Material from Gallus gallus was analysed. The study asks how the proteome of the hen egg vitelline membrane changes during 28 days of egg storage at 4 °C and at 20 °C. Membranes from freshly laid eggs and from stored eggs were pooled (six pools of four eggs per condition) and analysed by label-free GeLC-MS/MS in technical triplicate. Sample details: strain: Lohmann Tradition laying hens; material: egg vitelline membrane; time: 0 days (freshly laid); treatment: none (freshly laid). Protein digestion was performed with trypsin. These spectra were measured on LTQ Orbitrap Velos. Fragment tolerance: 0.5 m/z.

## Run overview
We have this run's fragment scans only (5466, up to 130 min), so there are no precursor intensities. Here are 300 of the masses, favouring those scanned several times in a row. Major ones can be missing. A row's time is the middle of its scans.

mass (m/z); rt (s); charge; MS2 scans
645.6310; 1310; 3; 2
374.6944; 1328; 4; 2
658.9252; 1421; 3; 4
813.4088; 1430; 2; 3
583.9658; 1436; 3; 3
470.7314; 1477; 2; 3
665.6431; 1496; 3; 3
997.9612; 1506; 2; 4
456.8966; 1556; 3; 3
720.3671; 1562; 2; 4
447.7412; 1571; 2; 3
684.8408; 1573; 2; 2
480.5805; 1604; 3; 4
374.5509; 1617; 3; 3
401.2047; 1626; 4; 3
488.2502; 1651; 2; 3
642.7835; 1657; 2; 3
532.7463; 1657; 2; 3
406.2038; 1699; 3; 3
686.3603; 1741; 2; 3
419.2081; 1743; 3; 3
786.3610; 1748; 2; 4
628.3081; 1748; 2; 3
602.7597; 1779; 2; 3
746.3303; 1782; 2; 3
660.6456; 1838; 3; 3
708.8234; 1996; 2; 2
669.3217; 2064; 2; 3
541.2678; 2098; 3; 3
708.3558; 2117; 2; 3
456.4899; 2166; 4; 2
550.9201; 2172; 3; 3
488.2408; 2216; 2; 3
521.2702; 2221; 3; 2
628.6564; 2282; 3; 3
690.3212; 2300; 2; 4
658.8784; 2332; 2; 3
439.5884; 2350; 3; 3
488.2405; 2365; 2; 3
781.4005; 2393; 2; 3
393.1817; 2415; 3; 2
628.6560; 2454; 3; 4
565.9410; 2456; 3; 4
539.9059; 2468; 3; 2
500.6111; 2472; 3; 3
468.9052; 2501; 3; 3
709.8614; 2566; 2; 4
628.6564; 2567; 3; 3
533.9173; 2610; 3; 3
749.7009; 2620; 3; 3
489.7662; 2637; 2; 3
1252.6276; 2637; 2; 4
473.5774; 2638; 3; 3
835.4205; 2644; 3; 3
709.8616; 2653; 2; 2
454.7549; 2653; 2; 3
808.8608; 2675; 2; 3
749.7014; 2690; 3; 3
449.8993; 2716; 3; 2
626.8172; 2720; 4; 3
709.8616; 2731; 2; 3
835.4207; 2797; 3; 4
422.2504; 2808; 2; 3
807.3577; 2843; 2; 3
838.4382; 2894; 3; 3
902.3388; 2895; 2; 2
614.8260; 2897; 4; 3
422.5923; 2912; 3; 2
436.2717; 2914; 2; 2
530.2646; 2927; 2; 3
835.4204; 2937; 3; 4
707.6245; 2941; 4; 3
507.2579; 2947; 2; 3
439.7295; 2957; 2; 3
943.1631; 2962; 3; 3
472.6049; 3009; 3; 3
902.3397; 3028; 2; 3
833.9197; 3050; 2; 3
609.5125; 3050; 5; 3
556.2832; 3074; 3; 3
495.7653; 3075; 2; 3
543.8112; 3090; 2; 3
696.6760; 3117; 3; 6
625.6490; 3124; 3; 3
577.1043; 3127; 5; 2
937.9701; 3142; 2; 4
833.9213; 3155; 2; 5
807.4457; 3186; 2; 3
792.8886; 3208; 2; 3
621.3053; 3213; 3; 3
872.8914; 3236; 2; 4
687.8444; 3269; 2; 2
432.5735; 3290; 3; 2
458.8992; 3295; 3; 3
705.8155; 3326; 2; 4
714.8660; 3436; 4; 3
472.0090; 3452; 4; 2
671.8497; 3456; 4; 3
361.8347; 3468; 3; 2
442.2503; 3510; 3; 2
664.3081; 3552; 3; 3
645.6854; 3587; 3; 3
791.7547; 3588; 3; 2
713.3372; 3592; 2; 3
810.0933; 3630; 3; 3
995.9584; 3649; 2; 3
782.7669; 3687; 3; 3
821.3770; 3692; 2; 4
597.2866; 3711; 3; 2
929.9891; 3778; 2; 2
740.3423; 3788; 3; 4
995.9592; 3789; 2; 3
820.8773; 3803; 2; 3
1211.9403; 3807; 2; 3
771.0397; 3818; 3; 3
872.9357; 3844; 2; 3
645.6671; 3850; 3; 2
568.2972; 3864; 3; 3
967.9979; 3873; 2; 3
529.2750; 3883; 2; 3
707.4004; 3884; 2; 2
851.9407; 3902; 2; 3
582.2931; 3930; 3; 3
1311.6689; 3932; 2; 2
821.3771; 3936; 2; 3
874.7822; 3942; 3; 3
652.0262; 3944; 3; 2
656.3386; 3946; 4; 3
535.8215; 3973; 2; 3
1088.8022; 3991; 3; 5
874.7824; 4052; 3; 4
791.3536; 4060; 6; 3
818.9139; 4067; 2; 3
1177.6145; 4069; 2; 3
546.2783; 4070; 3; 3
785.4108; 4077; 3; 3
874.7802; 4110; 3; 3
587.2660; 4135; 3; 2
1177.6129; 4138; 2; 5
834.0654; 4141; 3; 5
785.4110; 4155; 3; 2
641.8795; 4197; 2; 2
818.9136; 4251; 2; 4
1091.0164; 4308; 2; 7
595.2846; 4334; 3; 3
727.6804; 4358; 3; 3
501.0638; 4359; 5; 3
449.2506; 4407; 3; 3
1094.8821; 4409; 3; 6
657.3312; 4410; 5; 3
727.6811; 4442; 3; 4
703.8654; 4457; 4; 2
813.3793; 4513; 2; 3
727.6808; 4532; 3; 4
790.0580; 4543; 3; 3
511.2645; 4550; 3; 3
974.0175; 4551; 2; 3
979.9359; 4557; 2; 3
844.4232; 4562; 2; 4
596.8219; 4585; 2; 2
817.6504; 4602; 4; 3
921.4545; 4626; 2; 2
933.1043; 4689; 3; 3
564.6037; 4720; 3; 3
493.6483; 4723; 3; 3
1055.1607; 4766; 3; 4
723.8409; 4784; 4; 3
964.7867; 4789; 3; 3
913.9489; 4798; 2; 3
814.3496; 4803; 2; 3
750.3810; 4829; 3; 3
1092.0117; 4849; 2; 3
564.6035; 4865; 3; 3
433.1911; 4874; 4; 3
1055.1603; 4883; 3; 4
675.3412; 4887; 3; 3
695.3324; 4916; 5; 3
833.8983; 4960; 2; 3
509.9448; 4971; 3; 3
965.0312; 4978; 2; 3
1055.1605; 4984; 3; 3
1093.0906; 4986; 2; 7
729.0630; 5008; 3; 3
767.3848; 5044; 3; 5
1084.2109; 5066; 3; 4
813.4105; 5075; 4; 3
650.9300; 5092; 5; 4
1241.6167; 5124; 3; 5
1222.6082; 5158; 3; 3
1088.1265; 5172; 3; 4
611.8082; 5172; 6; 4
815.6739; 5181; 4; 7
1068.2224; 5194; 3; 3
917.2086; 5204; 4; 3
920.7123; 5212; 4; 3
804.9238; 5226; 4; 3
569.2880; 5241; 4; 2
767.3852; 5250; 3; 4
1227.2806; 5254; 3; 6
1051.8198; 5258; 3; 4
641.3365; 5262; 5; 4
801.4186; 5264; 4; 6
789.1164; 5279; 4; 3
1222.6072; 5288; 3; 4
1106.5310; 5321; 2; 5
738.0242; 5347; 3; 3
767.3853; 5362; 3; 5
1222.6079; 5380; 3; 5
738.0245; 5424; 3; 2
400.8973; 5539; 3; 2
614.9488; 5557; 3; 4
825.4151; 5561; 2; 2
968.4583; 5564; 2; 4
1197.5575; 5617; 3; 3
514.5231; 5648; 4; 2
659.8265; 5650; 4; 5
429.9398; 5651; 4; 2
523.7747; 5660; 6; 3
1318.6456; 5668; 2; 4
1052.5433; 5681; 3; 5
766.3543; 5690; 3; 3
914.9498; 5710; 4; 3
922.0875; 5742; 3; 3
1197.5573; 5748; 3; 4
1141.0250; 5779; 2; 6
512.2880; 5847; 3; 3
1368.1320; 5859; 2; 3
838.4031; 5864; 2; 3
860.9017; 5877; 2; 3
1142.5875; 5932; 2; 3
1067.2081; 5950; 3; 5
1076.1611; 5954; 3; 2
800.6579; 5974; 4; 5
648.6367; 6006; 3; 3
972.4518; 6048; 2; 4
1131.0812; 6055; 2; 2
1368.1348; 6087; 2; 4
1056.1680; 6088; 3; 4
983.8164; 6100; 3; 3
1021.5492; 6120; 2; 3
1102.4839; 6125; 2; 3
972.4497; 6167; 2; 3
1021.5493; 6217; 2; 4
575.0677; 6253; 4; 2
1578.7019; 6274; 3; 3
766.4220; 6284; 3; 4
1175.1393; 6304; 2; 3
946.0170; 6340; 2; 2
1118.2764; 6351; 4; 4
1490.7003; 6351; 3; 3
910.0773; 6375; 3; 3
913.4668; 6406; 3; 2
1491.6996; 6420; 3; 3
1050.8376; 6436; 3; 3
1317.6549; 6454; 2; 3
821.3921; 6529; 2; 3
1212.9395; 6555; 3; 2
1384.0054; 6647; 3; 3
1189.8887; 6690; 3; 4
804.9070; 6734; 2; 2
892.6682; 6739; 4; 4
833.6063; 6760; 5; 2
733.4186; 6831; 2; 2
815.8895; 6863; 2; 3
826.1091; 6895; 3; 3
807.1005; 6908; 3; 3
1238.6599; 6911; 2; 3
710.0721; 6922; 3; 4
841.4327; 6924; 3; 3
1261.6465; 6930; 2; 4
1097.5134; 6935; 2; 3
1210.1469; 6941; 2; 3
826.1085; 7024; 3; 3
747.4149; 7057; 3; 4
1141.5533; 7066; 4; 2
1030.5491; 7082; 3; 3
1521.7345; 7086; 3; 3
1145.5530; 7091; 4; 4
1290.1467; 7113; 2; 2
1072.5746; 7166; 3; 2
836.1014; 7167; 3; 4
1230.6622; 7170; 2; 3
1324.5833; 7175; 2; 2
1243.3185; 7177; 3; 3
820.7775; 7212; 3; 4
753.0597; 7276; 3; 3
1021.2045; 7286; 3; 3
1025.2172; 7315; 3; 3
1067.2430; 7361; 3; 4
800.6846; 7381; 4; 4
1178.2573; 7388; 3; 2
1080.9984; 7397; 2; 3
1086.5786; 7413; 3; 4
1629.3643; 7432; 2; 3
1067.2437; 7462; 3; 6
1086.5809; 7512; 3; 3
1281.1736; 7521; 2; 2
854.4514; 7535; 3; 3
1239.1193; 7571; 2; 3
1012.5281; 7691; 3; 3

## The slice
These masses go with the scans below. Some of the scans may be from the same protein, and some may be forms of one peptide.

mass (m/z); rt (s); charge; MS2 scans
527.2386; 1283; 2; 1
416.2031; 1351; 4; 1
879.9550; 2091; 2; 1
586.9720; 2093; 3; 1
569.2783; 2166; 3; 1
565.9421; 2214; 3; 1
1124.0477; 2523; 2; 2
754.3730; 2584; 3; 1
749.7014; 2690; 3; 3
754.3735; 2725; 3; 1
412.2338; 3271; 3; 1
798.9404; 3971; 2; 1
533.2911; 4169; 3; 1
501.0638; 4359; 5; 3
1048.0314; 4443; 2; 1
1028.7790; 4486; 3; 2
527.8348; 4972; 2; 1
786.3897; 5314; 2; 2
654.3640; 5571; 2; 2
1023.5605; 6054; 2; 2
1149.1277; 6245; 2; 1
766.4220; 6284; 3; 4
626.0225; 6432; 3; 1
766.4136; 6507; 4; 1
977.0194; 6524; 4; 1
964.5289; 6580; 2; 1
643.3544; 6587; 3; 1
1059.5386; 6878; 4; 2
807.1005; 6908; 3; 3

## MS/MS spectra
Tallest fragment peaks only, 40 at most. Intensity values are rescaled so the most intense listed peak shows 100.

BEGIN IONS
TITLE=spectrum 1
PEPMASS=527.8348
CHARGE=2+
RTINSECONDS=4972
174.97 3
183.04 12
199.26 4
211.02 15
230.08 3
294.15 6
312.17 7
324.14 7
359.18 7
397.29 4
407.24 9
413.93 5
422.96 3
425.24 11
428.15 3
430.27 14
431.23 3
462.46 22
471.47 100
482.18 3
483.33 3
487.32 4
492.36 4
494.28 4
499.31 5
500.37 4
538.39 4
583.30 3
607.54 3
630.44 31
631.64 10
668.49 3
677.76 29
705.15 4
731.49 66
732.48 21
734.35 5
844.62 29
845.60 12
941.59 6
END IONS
Likeliest peptide: LPITLSAALR
Confidence: very strong
Annotated peaks: [(174.97, "y1+"), (183.04, "a2+"), (211.02, "b2+"), (324.14, "b3+"), (359.18, "y3+"), (397.29, "a4+"), (407.24, "b4-H2O+"), (422.96, "y8++"), (425.24, "b4+"), (430.27, "y4+"), (431.23, "y4+ 13C"), (462.46, "y9-H2O++"), (471.47, "y9++"), (499.31, "y5-H2O+"), (538.39, "b5+"), (630.44, "y6+"), (668.49, "a7+"), (731.49, "y7+"), (732.48, "y7+ 13C"), (844.62, "y8+"), (845.60, "y8+ 13C"), (941.59, "y9+")]

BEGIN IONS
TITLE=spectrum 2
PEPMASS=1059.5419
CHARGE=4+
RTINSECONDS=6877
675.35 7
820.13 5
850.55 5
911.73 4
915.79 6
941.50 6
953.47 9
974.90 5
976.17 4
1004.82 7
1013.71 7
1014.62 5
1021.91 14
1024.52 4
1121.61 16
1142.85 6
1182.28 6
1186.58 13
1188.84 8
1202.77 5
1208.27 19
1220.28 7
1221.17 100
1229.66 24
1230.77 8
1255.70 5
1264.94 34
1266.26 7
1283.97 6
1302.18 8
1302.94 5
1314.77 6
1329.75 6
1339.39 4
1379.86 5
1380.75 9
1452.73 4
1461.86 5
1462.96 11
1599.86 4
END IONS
Likeliest peptide: GFQIMPHVQYIYTEASESLC[+57.0215]GVKLEVNKYQYLITGR
Confidence: strong
Annotated peaks: [(850.55, "y7+"), (1013.71, "y8+"), (1014.62, "y8+ 13C"), (1255.70, "y10+"), (1264.94, "y22++"), (1314.77, "b11+"), (1379.86, "y24++")]

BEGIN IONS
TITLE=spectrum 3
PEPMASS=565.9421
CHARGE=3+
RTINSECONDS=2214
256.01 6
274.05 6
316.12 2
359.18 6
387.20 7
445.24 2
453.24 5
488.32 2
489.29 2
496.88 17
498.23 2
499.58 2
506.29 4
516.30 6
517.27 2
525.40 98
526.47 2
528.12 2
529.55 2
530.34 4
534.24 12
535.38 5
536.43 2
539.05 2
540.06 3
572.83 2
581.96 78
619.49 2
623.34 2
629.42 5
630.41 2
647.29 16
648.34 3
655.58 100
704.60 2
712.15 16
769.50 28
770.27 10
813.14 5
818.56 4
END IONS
Likeliest peptide: ASDLFLGSM[+15.9949]EPSRNR
Confidence: very strong
Annotated peaks: [(256.01, "b3-H2O+"), (274.05, "b3+"), (359.18, "a4+"), (387.20, "b4+"), (453.24, "y7++"), (496.88, "y8++"), (506.29, "a5+"), (525.40, "y9++"), (534.24, "b5+ or b10++"), (581.96, "y10++"), (629.42, "y5+"), (630.41, "y5+ 13C"), (647.29, "b6+"), (648.34, "b6+ 13C"), (655.58, "y11++"), (712.15, "y12++"), (769.50, "y13++"), (813.14, "y14++")]

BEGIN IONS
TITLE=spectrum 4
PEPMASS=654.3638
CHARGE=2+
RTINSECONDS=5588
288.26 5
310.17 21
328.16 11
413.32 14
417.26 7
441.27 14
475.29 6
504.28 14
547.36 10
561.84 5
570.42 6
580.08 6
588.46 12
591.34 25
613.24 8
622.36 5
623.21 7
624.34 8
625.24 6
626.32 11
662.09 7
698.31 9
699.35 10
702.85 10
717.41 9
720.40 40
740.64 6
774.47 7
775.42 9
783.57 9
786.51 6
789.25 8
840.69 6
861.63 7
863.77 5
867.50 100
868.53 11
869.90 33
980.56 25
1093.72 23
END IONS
Likeliest peptide: ITLIFESSEIR
Confidence: very strong
Annotated peaks: [(288.26, "y2+"), (310.17, "b3-H2O+"), (328.16, "b3+"), (413.32, "a4+"), (417.26, "y3+"), (441.27, "b4+"), (504.28, "y4+"), (547.36, "y9++"), (570.42, "b5-H2O+"), (588.46, "b5+"), (591.34, "y5+"), (699.35, "b6-H2O+"), (717.41, "b6+"), (720.40, "y6+"), (786.51, "b7-H2O+"), (867.50, "y7+"), (868.53, "y7+ 13C"), (980.56, "y8+"), (1093.72, "y9+")]

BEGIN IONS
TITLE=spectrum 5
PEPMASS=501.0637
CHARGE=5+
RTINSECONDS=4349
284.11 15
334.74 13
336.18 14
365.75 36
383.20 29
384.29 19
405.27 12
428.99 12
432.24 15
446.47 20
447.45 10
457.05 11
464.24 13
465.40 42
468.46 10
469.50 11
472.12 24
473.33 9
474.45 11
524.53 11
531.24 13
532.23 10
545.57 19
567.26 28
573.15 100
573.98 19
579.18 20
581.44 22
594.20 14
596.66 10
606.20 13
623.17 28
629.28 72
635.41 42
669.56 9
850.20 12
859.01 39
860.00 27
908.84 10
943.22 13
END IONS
Likeliest peptide: EGVHLPHLSHFTYTDVSVVVHK
Confidence: strong
Annotated peaks: [(284.11, "y2+"), (334.74, "y6++"), (383.20, "y3+"), (464.24, "y4-H2O+"), (579.18, "b15+++"), (581.44, "y5+"), (859.01, "b15-H2O++")]

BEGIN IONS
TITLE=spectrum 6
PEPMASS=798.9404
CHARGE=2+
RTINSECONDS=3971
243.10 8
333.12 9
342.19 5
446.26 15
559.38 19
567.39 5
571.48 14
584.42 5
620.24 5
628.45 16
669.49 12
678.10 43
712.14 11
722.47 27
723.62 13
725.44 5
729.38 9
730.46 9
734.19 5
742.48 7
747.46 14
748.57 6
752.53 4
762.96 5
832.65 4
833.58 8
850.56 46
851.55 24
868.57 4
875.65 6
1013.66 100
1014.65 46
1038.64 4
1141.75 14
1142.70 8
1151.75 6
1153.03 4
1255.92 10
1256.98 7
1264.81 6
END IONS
Compared with scan 2, the neutral mass is about 2638.27 Da lighter. The peaks in common include scan 2's y7+, y8+ and y10+.
Likeliest peptide: LEVNKYQYLITGR
Confidence: very strong
Annotated peaks: [(243.10, "b2+"), (333.12, "y3+"), (342.19, "b3+"), (446.26, "y4+"), (559.38, "y5+"), (567.39, "b5-NH3+"), (571.48, "y9++"), (584.42, "b5+"), (628.45, "y10++"), (678.10, "y11++"), (712.14, "b12++"), (722.47, "y6+"), (723.62, "y6+ 13C"), (729.38, "b6-H2O+"), (742.48, "y12++"), (747.46, "b6+"), (748.57, "b6+ 13C"), (832.65, "y7-H2O+"), (833.58, "y7-NH3+"), (850.56, "y7+"), (851.55, "y7+ 13C"), (875.65, "b7+"), (1013.66, "y8+"), (1014.65, "y8+ 13C"), (1038.64, "b8+"), (1141.75, "y9+"), (1142.70, "y9+ 13C"), (1151.75, "b9+"), (1255.92, "y10+"), (1256.98, "y10+ 13C"), (1264.81, "b10+")]

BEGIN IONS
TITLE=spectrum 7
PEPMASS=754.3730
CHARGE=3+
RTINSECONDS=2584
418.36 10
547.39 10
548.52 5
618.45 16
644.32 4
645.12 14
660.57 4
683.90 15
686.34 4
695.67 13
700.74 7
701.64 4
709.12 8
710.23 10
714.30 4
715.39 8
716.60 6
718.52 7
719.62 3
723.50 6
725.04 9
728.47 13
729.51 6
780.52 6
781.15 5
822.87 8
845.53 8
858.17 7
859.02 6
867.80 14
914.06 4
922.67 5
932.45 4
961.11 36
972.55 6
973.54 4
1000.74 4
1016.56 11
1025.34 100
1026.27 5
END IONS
Likeliest peptide: IVEGEC[+71.0371]GLTGKEEVQAEVGSR
Confidence: strong
Annotated peaks: [(418.36, "y4+"), (547.39, "y5+"), (548.52, "y5+ 13C"), (618.45, "y6+"), (645.12, "y12++"), (683.90, "y19+++"), (695.67, "y13++"), (709.12, "b13++"), (728.47, "y7-H2O+"), (780.52, "y15++"), (845.53, "y8+"), (858.17, "b16++"), (867.80, "y16++"), (922.67, "b17++"), (1000.74, "b19++"), (1025.34, "y19++")]

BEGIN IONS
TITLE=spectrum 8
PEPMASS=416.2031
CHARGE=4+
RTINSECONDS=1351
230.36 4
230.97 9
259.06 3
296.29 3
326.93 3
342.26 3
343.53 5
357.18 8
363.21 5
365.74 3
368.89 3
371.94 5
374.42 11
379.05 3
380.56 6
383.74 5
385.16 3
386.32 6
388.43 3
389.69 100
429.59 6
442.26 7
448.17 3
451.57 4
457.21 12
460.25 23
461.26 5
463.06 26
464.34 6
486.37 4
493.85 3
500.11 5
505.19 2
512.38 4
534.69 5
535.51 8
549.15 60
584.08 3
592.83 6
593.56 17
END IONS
Likeliest peptide: QFGNFHKVEDPSEK
Confidence: strong
Annotated peaks: [(230.97, "y4++"), (357.18, "y9+++ or b6-H2O++"), (363.21, "y3+"), (460.25, "y4+"), (461.26, "y4+ 13C"), (463.06, "y12+++ or b12+++")]

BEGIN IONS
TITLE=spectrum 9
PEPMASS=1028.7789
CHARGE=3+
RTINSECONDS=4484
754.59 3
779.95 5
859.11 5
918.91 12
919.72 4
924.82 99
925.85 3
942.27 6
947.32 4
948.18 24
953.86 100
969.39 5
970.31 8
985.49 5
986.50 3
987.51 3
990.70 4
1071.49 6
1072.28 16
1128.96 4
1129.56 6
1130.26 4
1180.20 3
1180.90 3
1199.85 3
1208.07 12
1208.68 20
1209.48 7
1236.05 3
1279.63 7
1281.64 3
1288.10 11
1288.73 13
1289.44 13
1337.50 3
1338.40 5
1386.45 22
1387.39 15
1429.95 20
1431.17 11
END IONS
Likeliest peptide: ILSPVC[+57.0215]GTDGFTYDNEC[+57.0215]GIC[+57.0215]AHNAEQR
Confidence: strong
Annotated peaks: [(779.95, "y13++"), (918.91, "y15++"), (924.82, "y24+++"), (953.86, "y25+++"), (969.39, "y16++"), (1071.49, "y18++"), (1128.96, "y19++"), (1208.07, "y21++"), (1288.10, "y22++"), (1337.50, "y23++"), (1386.45, "y24++"), (1429.95, "y25++")]

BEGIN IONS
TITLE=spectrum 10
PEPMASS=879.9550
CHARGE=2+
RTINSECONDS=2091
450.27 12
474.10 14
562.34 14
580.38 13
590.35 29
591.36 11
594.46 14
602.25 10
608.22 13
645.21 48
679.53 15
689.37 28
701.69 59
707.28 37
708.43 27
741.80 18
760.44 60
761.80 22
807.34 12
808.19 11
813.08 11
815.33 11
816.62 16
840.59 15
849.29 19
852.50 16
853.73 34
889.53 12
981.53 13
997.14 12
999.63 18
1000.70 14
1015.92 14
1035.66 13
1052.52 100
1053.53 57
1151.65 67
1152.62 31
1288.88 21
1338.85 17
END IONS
Likeliest peptide: ELDLHVYEGTKAAQGK
Confidence: very strong
Annotated peaks: [(474.10, "y5+"), (580.38, "a5+"), (590.35, "b5-H2O+"), (591.36, "b5-H2O+ 13C"), (602.25, "y6+"), (608.22, "b5+"), (645.21, "y12++"), (689.37, "b6-H2O+"), (701.69, "y13++"), (707.28, "b6+"), (760.44, "y8+"), (852.50, "b7-H2O+"), (889.53, "y9+"), (981.53, "b8-H2O+"), (999.63, "b8+"), (1000.70, "b8+ 13C"), (1052.52, "y10+"), (1053.53, "y10+ 13C"), (1151.65, "y11+"), (1152.62, "y11+ 13C"), (1288.88, "y12+")]

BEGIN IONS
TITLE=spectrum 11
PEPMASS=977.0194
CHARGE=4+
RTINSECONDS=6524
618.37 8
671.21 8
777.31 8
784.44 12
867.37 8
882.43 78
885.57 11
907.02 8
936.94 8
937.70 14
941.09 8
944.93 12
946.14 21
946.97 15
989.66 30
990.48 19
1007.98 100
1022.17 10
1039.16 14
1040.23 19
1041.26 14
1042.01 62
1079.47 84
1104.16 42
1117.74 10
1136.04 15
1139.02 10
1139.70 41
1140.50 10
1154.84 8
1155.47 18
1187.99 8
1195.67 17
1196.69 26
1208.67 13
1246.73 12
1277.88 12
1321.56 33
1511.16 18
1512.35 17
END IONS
Likeliest peptide: APDC[+57.0215]GGILTPLGLSYLAEVSKPHAEVVLRQDLMAQR
Confidence: strong
Annotated peaks: [(618.37, "y5+"), (671.21, "b7+"), (784.44, "b8+"), (867.37, "b9-H2O+"), (882.43, "y15++"), (885.57, "b9+"), (937.70, "y25+++"), (946.14, "y16++"), (989.66, "y17++"), (1007.98, "b20++"), (1039.16, "y18++"), (1139.02, "y20++"), (1154.84, "y32+++"), (1195.67, "y21++"), (1511.16, "y27++")]

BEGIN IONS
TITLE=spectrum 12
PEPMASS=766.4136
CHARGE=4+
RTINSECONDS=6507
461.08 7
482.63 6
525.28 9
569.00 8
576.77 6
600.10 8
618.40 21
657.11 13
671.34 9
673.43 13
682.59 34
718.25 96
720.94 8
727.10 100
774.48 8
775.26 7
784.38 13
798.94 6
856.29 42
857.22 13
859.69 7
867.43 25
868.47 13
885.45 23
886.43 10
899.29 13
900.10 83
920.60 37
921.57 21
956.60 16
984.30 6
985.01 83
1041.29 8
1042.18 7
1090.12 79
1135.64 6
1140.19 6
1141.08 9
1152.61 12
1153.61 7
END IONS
Compared with scan 11, this peptide measures about 842.42 Da lighter. Shared peaks include that scan's b7+, b8+ and b9+. Shifted by that mass, divided by the ion's charge: that scan's y15++ to 461.08 (y8++ here), y20++ to 718.25 (y13++ here), y21++ to 774.48 (y14++ here), y25+++ to 657.11 (y18+++ here), y27++ to 1090.12 (y20++ here).
Likeliest peptide: APDC[+57.0215]GGILTPLGLSYLAEVSKPHAEVVLR
Confidence: very strong
Annotated peaks: [(461.08, "y8++"), (600.10, "y16+++"), (657.11, "y18+++"), (671.34, "b7+"), (682.59, "y12++"), (718.25, "y13++"), (727.10, "y20+++"), (774.48, "y14++"), (784.38, "b8+"), (856.29, "y15++"), (867.43, "b9-H2O+"), (868.47, "b9-H2O+ 13C"), (885.45, "b9+"), (886.43, "b9+ 13C"), (920.60, "y8+"), (921.57, "y8+ 13C"), (985.01, "y18++"), (1041.29, "y19++"), (1090.12, "y20++"), (1135.64, "y10+"), (1140.19, "y21++"), (1152.61, "b12+"), (1153.61, "b12+ 13C")]

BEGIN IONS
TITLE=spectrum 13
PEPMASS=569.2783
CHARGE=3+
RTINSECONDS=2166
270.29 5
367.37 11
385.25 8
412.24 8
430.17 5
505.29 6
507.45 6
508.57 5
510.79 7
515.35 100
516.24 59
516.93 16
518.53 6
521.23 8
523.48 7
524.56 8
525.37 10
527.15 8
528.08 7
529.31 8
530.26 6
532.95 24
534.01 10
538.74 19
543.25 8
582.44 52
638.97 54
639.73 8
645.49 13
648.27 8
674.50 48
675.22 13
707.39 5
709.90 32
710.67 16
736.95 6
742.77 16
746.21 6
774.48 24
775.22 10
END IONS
Likeliest peptide: GTEAALSEC[+57.0215]TAKPWGK
Confidence: strong
Annotated peaks: [(412.24, "b5-H2O+"), (430.17, "b5+"), (516.93, "y14+++"), (525.37, "b6-H2O+"), (538.74, "y9++"), (543.25, "b6+"), (582.44, "y10++"), (638.97, "y11++"), (674.50, "y12++"), (709.90, "y13++"), (774.48, "y14++")]

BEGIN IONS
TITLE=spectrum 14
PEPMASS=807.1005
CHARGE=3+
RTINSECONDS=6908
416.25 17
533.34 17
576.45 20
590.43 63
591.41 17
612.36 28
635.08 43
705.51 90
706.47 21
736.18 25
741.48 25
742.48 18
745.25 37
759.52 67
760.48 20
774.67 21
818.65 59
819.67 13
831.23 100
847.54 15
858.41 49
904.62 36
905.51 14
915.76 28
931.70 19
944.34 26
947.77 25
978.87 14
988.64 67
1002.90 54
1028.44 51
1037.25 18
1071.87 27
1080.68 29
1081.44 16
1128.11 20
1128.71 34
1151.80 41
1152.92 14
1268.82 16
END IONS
Likeliest peptide: TSLNPVFGPQQVYGLIDGSVSIK
Confidence: strong
Annotated peaks: [(416.25, "b4+"), (533.34, "y5+"), (576.45, "y11++ or b11-H2O++"), (590.43, "y6+"), (591.41, "y6+ 13C"), (612.36, "b6+"), (635.08, "b12++"), (705.51, "y7+"), (706.47, "y7+ 13C"), (736.18, "b14-H2O++"), (741.48, "b7-H2O+"), (745.25, "b14++"), (759.52, "b7+"), (760.48, "b7+ 13C"), (818.65, "y8+"), (819.67, "y8+ 13C"), (831.23, "y16++"), (858.41, "b16++"), (904.62, "y17++"), (915.76, "b17++"), (931.70, "y9+"), (944.34, "b18++"), (978.87, "b19-H2O++"), (988.64, "y10+"), (1002.90, "y19++"), (1037.25, "b20++"), (1071.87, "b21-H2O++"), (1080.68, "b21++"), (1128.11, "b22-H2O++"), (1151.80, "y11+"), (1152.92, "y11+ 13C"), (1268.82, "b12+")]

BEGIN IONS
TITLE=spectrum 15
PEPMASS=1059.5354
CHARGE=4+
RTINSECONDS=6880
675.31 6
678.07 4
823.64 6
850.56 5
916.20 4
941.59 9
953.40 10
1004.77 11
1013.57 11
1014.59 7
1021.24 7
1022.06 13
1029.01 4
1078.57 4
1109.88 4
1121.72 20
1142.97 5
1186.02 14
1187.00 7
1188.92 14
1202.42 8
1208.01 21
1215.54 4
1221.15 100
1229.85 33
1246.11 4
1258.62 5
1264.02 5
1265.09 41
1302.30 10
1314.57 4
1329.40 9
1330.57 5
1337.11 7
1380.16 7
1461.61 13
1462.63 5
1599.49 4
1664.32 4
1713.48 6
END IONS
Same precursor as scan 2 and at about the same time. Shared peaks include scan 2's b11+, y7+, y8+ and y22++.
Likeliest peptide: GFQIMPHVQYIYTEASESLC[+57.0215]GVKLEVNKYQYLITGR
Confidence: strong
Annotated peaks: [(678.07, "y11++"), (850.56, "y7+"), (1013.57, "y8+"), (1014.59, "y8+ 13C"), (1186.02, "y20++"), (1265.09, "y22++"), (1314.57, "b11+"), (1329.40, "y23++"), (1461.61, "y25++"), (1599.49, "y27++")]

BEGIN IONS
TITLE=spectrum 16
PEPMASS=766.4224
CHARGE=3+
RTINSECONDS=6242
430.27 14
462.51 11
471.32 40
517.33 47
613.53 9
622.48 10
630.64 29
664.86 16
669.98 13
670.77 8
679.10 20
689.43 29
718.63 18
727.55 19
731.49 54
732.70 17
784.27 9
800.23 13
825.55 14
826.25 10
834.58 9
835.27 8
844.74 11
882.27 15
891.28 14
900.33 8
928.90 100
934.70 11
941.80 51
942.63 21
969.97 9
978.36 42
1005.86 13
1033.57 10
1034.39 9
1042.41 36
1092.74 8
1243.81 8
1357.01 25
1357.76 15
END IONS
Relative to scan 1, this peptide measures about 1242.59 Da heavier. Recurring here: scan 1's y4+, y6+, y7+, y8+ and y9+. Moved by the same mass, divided by the ion's charge: scan 1's y9++ to 1092.74 (y20++ here).
Likeliest peptide: ITQVGSLYHEDLPITLSAALR
Confidence: very strong
Annotated peaks: [(430.27, "y4+"), (471.32, "y9++ or a5+"), (517.33, "y5+"), (613.53, "y6-NH3+ or b11-H2O++"), (622.48, "b11++"), (630.64, "y6+"), (669.98, "b12-H2O++"), (679.10, "b12++"), (718.63, "y13++ or b13-H2O++"), (727.55, "b13++"), (731.49, "y7+"), (784.27, "b14++"), (800.23, "y14++"), (825.55, "b15-H2O++"), (834.58, "b15++ or a8+"), (844.74, "y8+"), (882.27, "b16-H2O++"), (891.28, "b16++ or y16-H2O++"), (900.33, "y16++"), (928.90, "y17++"), (934.70, "b17++"), (941.80, "y9+"), (942.63, "y9+ 13C"), (969.97, "b18++ or y18-NH3++"), (978.36, "y18++"), (1005.86, "b19++"), (1042.41, "y19++"), (1092.74, "y20++"), (1243.81, "b11+")]

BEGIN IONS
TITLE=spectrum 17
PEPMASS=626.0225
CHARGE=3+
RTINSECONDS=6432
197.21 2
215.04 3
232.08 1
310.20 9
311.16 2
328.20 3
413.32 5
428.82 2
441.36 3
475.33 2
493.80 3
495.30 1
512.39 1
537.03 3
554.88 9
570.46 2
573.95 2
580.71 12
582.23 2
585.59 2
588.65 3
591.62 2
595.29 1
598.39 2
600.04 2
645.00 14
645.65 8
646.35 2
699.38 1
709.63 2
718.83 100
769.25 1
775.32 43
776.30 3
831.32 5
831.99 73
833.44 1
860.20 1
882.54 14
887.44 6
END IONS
Likeliest peptide: ITLIFESSEIRLLEGR
Confidence: very strong
Annotated peaks: [(310.20, "b3-H2O+"), (328.20, "b3+"), (413.32, "a4+"), (428.82, "y7++"), (441.36, "b4+"), (537.03, "y9++"), (554.88, "y14+++"), (580.71, "y10++"), (645.00, "y11++"), (645.65, "b11++"), (718.83, "y12++"), (775.32, "y13++")]

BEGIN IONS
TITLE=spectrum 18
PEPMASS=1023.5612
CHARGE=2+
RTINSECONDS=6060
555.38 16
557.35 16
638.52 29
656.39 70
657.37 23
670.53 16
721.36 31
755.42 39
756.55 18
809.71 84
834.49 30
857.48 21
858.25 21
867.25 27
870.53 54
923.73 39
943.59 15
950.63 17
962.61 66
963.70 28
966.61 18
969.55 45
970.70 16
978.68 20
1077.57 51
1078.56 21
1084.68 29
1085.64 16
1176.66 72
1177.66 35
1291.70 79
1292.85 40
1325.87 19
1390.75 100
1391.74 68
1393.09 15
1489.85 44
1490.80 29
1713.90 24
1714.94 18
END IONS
Likeliest peptide: SILDKVVDVDKLC[+57.0215]LDVSK
Confidence: very strong
Annotated peaks: [(557.35, "b5+"), (638.52, "b6-H2O+"), (656.39, "b6+"), (657.37, "b6+ 13C"), (721.36, "y6+"), (755.42, "b7+"), (756.55, "b7+ 13C"), (809.71, "y14++"), (834.49, "y7+"), (857.48, "b15++"), (867.25, "y15++"), (870.53, "b8+"), (923.73, "y16++"), (950.63, "b17++"), (962.61, "y8+"), (963.70, "y8+ 13C"), (969.55, "b9+"), (970.70, "b9+ 13C"), (1077.57, "y9+"), (1078.56, "y9+ 13C"), (1084.68, "b10+"), (1085.64, "b10+ 13C"), (1176.66, "y10+"), (1177.66, "y10+ 13C"), (1291.70, "y11+"), (1292.85, "y11+ 13C"), (1325.87, "b12+"), (1390.75, "y12+"), (1391.74, "y12+ 13C"), (1489.85, "y13+"), (1490.80, "y13+ 13C"), (1713.90, "b15+")]

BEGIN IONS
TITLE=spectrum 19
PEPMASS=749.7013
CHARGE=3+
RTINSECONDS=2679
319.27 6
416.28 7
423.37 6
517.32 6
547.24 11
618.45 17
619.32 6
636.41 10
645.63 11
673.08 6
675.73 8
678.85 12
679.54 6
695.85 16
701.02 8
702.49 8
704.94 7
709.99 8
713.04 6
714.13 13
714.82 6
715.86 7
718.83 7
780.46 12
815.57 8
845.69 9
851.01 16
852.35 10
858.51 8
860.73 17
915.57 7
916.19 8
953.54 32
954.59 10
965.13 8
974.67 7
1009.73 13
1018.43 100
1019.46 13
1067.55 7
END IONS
Relative to scan 7, the neutral mass is about 14.02 Da lighter. Recurring here: scan 7's y5+, y6+, y8+, y13++ and y15++. Moved by the same mass, divided by the ion's charge: scan 7's b16++ to 851.01, b17++ to 915.57, y16++ to 860.73, y19++ to 1018.43.
Likeliest peptide: IVEGEC[+57.0215]GLTGKEEVQAEVGSR
Confidence: very strong
Annotated peaks: [(319.27, "y3+"), (423.37, "y8++"), (547.24, "y5+"), (618.45, "y6+"), (619.32, "y6+ 13C"), (695.85, "y13++"), (780.46, "y15++"), (815.57, "b15++"), (845.69, "y8+"), (851.01, "b16++"), (858.51, "b8+"), (860.73, "y16++"), (915.57, "b17++"), (953.54, "y18++"), (965.13, "b18++"), (974.67, "y9+"), (1018.43, "y19++"), (1067.55, "y20++")]

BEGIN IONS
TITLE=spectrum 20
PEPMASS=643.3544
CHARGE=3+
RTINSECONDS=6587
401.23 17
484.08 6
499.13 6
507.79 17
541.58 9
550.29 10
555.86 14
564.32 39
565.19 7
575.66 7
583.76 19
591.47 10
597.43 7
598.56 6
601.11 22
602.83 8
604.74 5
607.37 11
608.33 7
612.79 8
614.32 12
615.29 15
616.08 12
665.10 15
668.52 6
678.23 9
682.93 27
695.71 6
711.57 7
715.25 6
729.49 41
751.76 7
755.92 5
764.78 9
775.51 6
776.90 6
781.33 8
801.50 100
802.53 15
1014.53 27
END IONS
Likeliest peptide: ETGITVNGNQIPLPFSLK
Confidence: strong
Annotated peaks: [(401.23, "b4+"), (507.79, "b10++"), (564.32, "b11++"), (591.47, "y5+"), (607.37, "y11++"), (612.79, "b12++"), (715.25, "b7+"), (764.78, "y14++"), (801.50, "y7+"), (802.53, "y7+ 13C"), (1014.53, "b10+")]

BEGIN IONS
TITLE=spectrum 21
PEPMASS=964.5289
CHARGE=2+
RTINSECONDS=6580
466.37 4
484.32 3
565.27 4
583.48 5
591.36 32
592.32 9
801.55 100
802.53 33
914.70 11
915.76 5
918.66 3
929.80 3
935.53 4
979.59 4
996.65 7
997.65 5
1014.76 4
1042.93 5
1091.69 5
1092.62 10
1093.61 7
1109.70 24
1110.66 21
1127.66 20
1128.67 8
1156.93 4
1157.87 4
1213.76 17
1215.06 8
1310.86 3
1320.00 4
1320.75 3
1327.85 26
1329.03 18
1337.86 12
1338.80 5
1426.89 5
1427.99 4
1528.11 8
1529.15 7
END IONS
Same neutral mass as scan 20, in a different charge state and at about the same time. Recurring here: that scan's b10+, y5+ and y7+.
Likeliest peptide: ETGITVNGNQIPLPFSLK
Confidence: very strong
Annotated peaks: [(484.32, "b5-H2O+"), (583.48, "b6-H2O+"), (591.36, "y5+"), (592.32, "y5+ 13C"), (801.55, "y7+"), (802.53, "y7+ 13C"), (914.70, "y8+"), (915.76, "y8+ 13C"), (996.65, "b10-H2O+"), (1014.76, "b10+"), (1109.70, "b11-H2O+"), (1127.66, "b11+"), (1128.67, "b11+ 13C"), (1213.76, "y11+"), (1310.86, "y12-NH3+"), (1327.85, "y12+"), (1329.03, "y12+ 13C"), (1337.86, "b13+"), (1338.80, "b13+ 13C"), (1426.89, "y13+"), (1427.99, "y13+ 13C")]

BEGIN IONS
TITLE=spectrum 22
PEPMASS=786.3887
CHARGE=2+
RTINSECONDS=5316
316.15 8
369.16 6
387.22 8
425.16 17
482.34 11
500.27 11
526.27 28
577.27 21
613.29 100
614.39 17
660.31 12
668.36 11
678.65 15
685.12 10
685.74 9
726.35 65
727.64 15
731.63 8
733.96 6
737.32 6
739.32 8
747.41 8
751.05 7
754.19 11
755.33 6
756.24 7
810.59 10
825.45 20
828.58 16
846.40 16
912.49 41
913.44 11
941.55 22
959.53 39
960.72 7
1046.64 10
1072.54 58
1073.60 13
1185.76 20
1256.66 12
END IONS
Likeliest peptide: SEVALC[+57.0215]SVLSTYSR
Confidence: very strong
Annotated peaks: [(316.15, "b3+"), (369.16, "b4-H2O+"), (387.22, "b4+"), (425.16, "y3+"), (482.34, "b5-H2O+"), (500.27, "b5+"), (526.27, "y4+"), (613.29, "y5+"), (614.39, "y5+ 13C"), (660.31, "b6+"), (678.65, "y12++"), (726.35, "y6+"), (733.96, "y13-H2O++"), (747.41, "b7+"), (825.45, "y7+"), (846.40, "b8+"), (912.49, "y8+"), (913.44, "y8+ 13C"), (941.55, "b9-H2O+"), (959.53, "b9+"), (960.72, "b9+ 13C"), (1046.64, "b10+"), (1072.54, "y9+"), (1073.60, "y9+ 13C"), (1185.76, "y10+"), (1256.66, "y11+")]

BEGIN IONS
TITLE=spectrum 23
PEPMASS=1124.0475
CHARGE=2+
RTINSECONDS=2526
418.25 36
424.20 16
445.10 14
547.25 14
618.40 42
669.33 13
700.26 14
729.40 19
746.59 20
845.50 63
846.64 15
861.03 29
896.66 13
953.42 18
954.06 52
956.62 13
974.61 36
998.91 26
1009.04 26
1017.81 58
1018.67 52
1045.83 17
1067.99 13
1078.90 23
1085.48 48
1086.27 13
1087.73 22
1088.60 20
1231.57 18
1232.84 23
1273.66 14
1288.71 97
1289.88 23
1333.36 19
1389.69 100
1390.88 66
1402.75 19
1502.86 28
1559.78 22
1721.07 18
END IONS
The same neutral mass as scan 19, at another charge, but 3 min earlier. Shared peaks include that scan's y5+, y6+, y8+, y9+ and y18++.
Likeliest peptide: IVEGEC[+57.0215]GLTGKEEVQAEVGSR
Confidence: very strong
Annotated peaks: [(418.25, "y4+"), (547.25, "y5+"), (618.40, "y6+"), (729.40, "y7-NH3+"), (746.59, "y7+"), (845.50, "y8+"), (846.64, "y8+ 13C"), (953.42, "y18++"), (974.61, "y9+"), (1009.04, "y19-H2O++"), (1017.81, "y19++"), (1231.57, "y11+"), (1273.66, "b12+"), (1288.71, "y12+"), (1289.88, "y12+ 13C"), (1389.69, "y13+"), (1390.88, "y13+ 13C"), (1402.75, "b13+"), (1502.86, "y14+"), (1559.78, "y15+")]

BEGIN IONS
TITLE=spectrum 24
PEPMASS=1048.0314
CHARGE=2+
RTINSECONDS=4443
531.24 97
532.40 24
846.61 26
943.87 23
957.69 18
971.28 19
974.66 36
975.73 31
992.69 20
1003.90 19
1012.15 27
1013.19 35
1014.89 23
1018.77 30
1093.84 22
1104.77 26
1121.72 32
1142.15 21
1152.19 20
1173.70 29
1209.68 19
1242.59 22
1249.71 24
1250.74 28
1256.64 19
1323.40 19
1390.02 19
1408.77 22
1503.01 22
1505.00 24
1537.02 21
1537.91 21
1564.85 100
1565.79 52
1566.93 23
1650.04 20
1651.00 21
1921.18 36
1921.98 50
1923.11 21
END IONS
Likeliest peptide: SNVQFLFREQSVEGAVER
Confidence: strong
Annotated peaks: [(531.24, "y5+"), (532.40, "y5+ 13C"), (846.61, "y8+"), (957.69, "y9-NH3+"), (974.66, "y9+"), (992.69, "b8+"), (1104.77, "b9-NH3+"), (1121.72, "b9+"), (1242.59, "y11-NH3+"), (1249.71, "b10+"), (1503.01, "y13-NH3+"), (1564.85, "b13+"), (1565.79, "b13+ 13C"), (1650.04, "y14-NH3+"), (1651.00, "y14-NH3+ 13C"), (1921.18, "b17+"), (1921.98, "b17+ 13C")]

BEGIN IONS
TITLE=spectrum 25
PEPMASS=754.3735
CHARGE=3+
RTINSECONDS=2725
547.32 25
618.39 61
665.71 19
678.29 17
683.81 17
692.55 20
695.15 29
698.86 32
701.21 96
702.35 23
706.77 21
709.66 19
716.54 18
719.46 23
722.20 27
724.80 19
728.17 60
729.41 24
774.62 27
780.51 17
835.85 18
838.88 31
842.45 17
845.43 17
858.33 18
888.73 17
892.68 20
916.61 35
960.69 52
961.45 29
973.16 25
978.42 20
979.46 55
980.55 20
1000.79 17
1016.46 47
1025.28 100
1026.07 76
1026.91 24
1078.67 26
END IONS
Likeliest peptide: no confident match

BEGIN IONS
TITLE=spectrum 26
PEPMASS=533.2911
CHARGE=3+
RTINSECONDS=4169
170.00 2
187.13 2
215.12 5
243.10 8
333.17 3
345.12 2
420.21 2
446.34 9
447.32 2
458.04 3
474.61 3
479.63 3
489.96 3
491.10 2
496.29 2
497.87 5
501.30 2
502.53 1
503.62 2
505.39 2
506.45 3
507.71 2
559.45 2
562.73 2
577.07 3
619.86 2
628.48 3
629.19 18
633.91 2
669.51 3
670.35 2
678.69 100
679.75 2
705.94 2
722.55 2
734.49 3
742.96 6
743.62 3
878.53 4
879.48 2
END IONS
Likeliest peptide: LEVN[+0.9840]KYQYLITGR
Confidence: weak
Not ruled out: LEVNKYQ[+0.9840]YLITGR, weak
Same sequence; the site is what is uncertain.
Annotated peaks for the leading candidate: [(243.10, "b2+"), (333.17, "y3+"), (446.34, "y4+"), (447.32, "y4+ 13C"), (559.45, "y5+"), (577.07, "b9++"), (629.19, "y10++"), (669.51, "y11-H2O++"), (678.69, "y11++"), (742.96, "y12++")]

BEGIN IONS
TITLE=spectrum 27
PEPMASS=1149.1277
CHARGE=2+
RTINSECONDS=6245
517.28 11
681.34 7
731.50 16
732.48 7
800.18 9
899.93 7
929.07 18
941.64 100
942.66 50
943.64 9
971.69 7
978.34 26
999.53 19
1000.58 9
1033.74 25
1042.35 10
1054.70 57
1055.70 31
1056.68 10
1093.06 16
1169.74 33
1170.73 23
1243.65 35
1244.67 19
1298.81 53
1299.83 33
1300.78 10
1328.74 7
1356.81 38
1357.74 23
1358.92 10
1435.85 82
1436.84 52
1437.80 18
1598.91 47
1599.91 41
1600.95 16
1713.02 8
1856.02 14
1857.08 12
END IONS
Same neutral mass as scan 16, in a different charge state and at about the same time. The peaks in common include that scan's y5+, y7+, y9+, y14++, y16++, y18++, y19++ and y20++.
Likeliest peptide: ITQVGSLYHEDLPITLSAALR
Confidence: very strong
Annotated peaks: [(517.28, "y5+"), (681.34, "b7-H2O+"), (731.50, "y7+"), (732.48, "y7+ 13C"), (800.18, "y14++"), (899.93, "y16++"), (941.64, "y9+"), (942.66, "y9+ 13C"), (971.69, "a9+"), (978.34, "y18++"), (999.53, "b9+"), (1000.58, "b9+ 13C"), (1042.35, "y19++"), (1054.70, "y10+"), (1055.70, "y10+ 13C"), (1093.06, "y20++"), (1169.74, "y11+"), (1170.73, "y11+ 13C"), (1243.65, "b11+"), (1244.67, "b11+ 13C"), (1298.81, "y12+"), (1299.83, "y12+ 13C"), (1328.74, "a12+"), (1356.81, "b12+"), (1357.74, "b12+ 13C"), (1435.85, "y13+"), (1436.84, "y13+ 13C"), (1598.91, "y14+"), (1599.91, "y14+ 13C"), (1856.02, "y17+"), (1857.08, "y17+ 13C")]

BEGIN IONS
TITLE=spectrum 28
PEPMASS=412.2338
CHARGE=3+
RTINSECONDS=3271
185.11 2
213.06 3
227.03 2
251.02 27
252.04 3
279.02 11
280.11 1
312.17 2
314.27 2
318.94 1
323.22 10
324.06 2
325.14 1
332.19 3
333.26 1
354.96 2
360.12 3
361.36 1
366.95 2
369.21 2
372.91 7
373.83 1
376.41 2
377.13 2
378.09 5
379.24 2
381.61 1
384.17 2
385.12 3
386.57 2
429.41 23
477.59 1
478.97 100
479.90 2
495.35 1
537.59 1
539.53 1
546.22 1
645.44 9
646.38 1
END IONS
Likeliest peptide: DYVLVPC[+57.0215]KLK
Confidence: strong
Annotated peaks: [(251.02, "a2+"), (279.02, "b2+"), (323.22, "y5++"), (360.12, "b3-H2O+"), (372.91, "y6++"), (378.09, "b3+"), (379.24, "b3+ 13C"), (429.41, "y7++"), (478.97, "y8++"), (645.44, "y5+"), (646.38, "y5+ 13C")]

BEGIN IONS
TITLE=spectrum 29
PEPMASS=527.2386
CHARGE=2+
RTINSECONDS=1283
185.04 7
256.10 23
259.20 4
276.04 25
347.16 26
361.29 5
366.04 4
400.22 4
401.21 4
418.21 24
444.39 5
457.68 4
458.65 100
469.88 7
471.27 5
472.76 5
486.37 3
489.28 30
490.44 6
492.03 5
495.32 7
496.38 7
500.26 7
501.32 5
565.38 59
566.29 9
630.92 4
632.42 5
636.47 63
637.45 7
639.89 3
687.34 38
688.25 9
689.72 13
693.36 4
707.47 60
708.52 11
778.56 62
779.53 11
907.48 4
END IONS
Likeliest peptide: DC[+57.0215]AAAGM[+15.9949]TLK
Confidence: very strong
Annotated peaks: [(276.04, "b2+"), (347.16, "b3+"), (361.29, "y3+"), (400.22, "b4-H2O+"), (401.21, "b4-NH3+"), (418.21, "b4+"), (469.88, "y9++"), (471.27, "b5-H2O+"), (489.28, "b5+"), (565.38, "y5+"), (566.29, "y5+ 13C"), (636.47, "y6+"), (637.45, "y6+ 13C"), (693.36, "b7+"), (707.47, "y7+"), (708.52, "y7+ 13C"), (778.56, "y8+"), (779.53, "y8+ 13C"), (907.48, "b9+")]

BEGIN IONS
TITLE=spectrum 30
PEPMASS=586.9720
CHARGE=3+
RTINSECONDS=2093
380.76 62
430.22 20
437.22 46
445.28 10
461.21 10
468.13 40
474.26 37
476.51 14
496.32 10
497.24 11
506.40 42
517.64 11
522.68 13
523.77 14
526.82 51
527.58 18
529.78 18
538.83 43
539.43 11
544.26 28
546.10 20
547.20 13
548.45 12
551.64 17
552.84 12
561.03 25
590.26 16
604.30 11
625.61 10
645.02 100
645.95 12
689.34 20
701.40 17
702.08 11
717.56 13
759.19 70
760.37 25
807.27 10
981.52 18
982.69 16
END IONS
The same neutral mass as scan 10, in a different charge state and at about the same time. The peaks in common include that scan's y5+, y12++ and y13++.
Likeliest peptide: ELDLHVYEGTKAAQGK
Confidence: very strong
Annotated peaks: [(380.76, "y8++"), (445.28, "y9++"), (468.13, "y13+++"), (474.26, "y5+"), (506.40, "y14+++"), (526.82, "y10++"), (544.26, "y15+++"), (590.26, "b5-H2O+"), (645.02, "y12++"), (689.34, "b6-H2O+"), (701.40, "y13++"), (759.19, "y14++"), (981.52, "b8-H2O+")]

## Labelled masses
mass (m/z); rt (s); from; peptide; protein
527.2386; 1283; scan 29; DC[+57.0215]AAAGM[+15.9949]TLK; MUC5B
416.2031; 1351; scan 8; QFGNFHKVEDPSEK; MUC5B
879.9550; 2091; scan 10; ELDLHVYEGTKAAQGK; PIGR
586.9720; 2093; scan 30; ELDLHVYEGTKAAQGK; PIGR
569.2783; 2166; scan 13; GTEAALSEC[+57.0215]TAKPWGK; CD163L
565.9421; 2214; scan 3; ASDLFLGSM[+15.9949]EPSRNR; OvoglobulinG2 type AA (I0J172)
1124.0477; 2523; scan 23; IVEGEC[+57.0215]GLTGKEEVQAEVGSR; PIGR
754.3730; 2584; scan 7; IVEGEC[+71.0371]GLTGKEEVQAEVGSR; PIGR
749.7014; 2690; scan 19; IVEGEC[+57.0215]GLTGKEEVQAEVGSR; PIGR
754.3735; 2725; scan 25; not assigned; -
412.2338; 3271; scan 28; DYVLVPC[+57.0215]KLK; OvoglobulinG2 type AA (I0J172)
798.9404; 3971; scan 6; LEVNKYQYLITGR; TIMP3
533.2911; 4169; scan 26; LEVN[+0.9840]KYQYLITGR (site uncertain); TIMP3
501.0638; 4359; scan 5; EGVHLPHLSHFTYTDVSVVVHK; a variant or close relative of OvoglobulinG2 type AA (I0J172)
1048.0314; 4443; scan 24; SNVQFLFREQSVEGAVER; Retinoic acid receptor responder protein 2 (A0A0K0PUH6)
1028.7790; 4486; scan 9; ILSPVC[+57.0215]GTDGFTYDNEC[+57.0215]GIC[+57.0215]AHNAEQR; SPINK5
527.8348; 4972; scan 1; LPITLSAALR; OvoglobulinG2 type AA (I0J172)
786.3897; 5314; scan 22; SEVALC[+57.0215]SVLSTYSR; MUC5B
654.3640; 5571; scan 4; ITLIFESSEIR; MUC5B
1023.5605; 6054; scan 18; SILDKVVDVDKLC[+57.0215]LDVSK; OvoglobulinG2 type AA (I0J172)
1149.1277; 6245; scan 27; ITQVGSLYHEDLPITLSAALR; OvoglobulinG2 type AA (I0J172)
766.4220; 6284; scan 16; ITQVGSLYHEDLPITLSAALR; OvoglobulinG2 type AA (I0J172)
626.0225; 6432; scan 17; ITLIFESSEIRLLEGR; MUC5B
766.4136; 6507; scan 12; APDC[+57.0215]GGILTPLGLSYLAEVSKPHAEVVLR; OvoglobulinG2 type AA (I0J172)
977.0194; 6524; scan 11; APDC[+57.0215]GGILTPLGLSYLAEVSKPHAEVVLRQDLMAQR; OvoglobulinG2 type AA (I0J172)
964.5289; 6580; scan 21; ETGITVNGNQIPLPFSLK; MUC5B
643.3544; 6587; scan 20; ETGITVNGNQIPLPFSLK; MUC5B
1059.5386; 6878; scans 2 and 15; GFQIMPHVQYIYTEASESLC[+57.0215]GVKLEVNKYQYLITGR; TIMP3
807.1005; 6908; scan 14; TSLNPVFGPQQVYGLIDGSVSIK; PIGR

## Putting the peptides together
- Scans 1, 3, 5, 11, 12, 16, 18, 27 and 28: 8 peptides of OvoglobulinG2 type AA (G2, I0J172) or of its close relatives.
- Scans 2, 6, 15 and 26: 2 peptides of Metalloproteinase inhibitor 3 (TIMP3, P26652). These scans cover residues 73-108 of its 212 residues.
- Scans 4, 8, 17, 20, 21, 22 and 29: 6 peptides of Mucin-5B (MUC5B, Q98UI9). These scans cover residues 104-121, 188-201, 630-653 and 925-940 of its 2108 residues.
- Scans 7, 10, 14, 19, 23 and 30: 3 peptides of Polymeric immunoglobulin receptor (PIGR, A0A8V1ACV0). These scans cover residues 39-61, 253-268 and 366-386 of its 661 residues.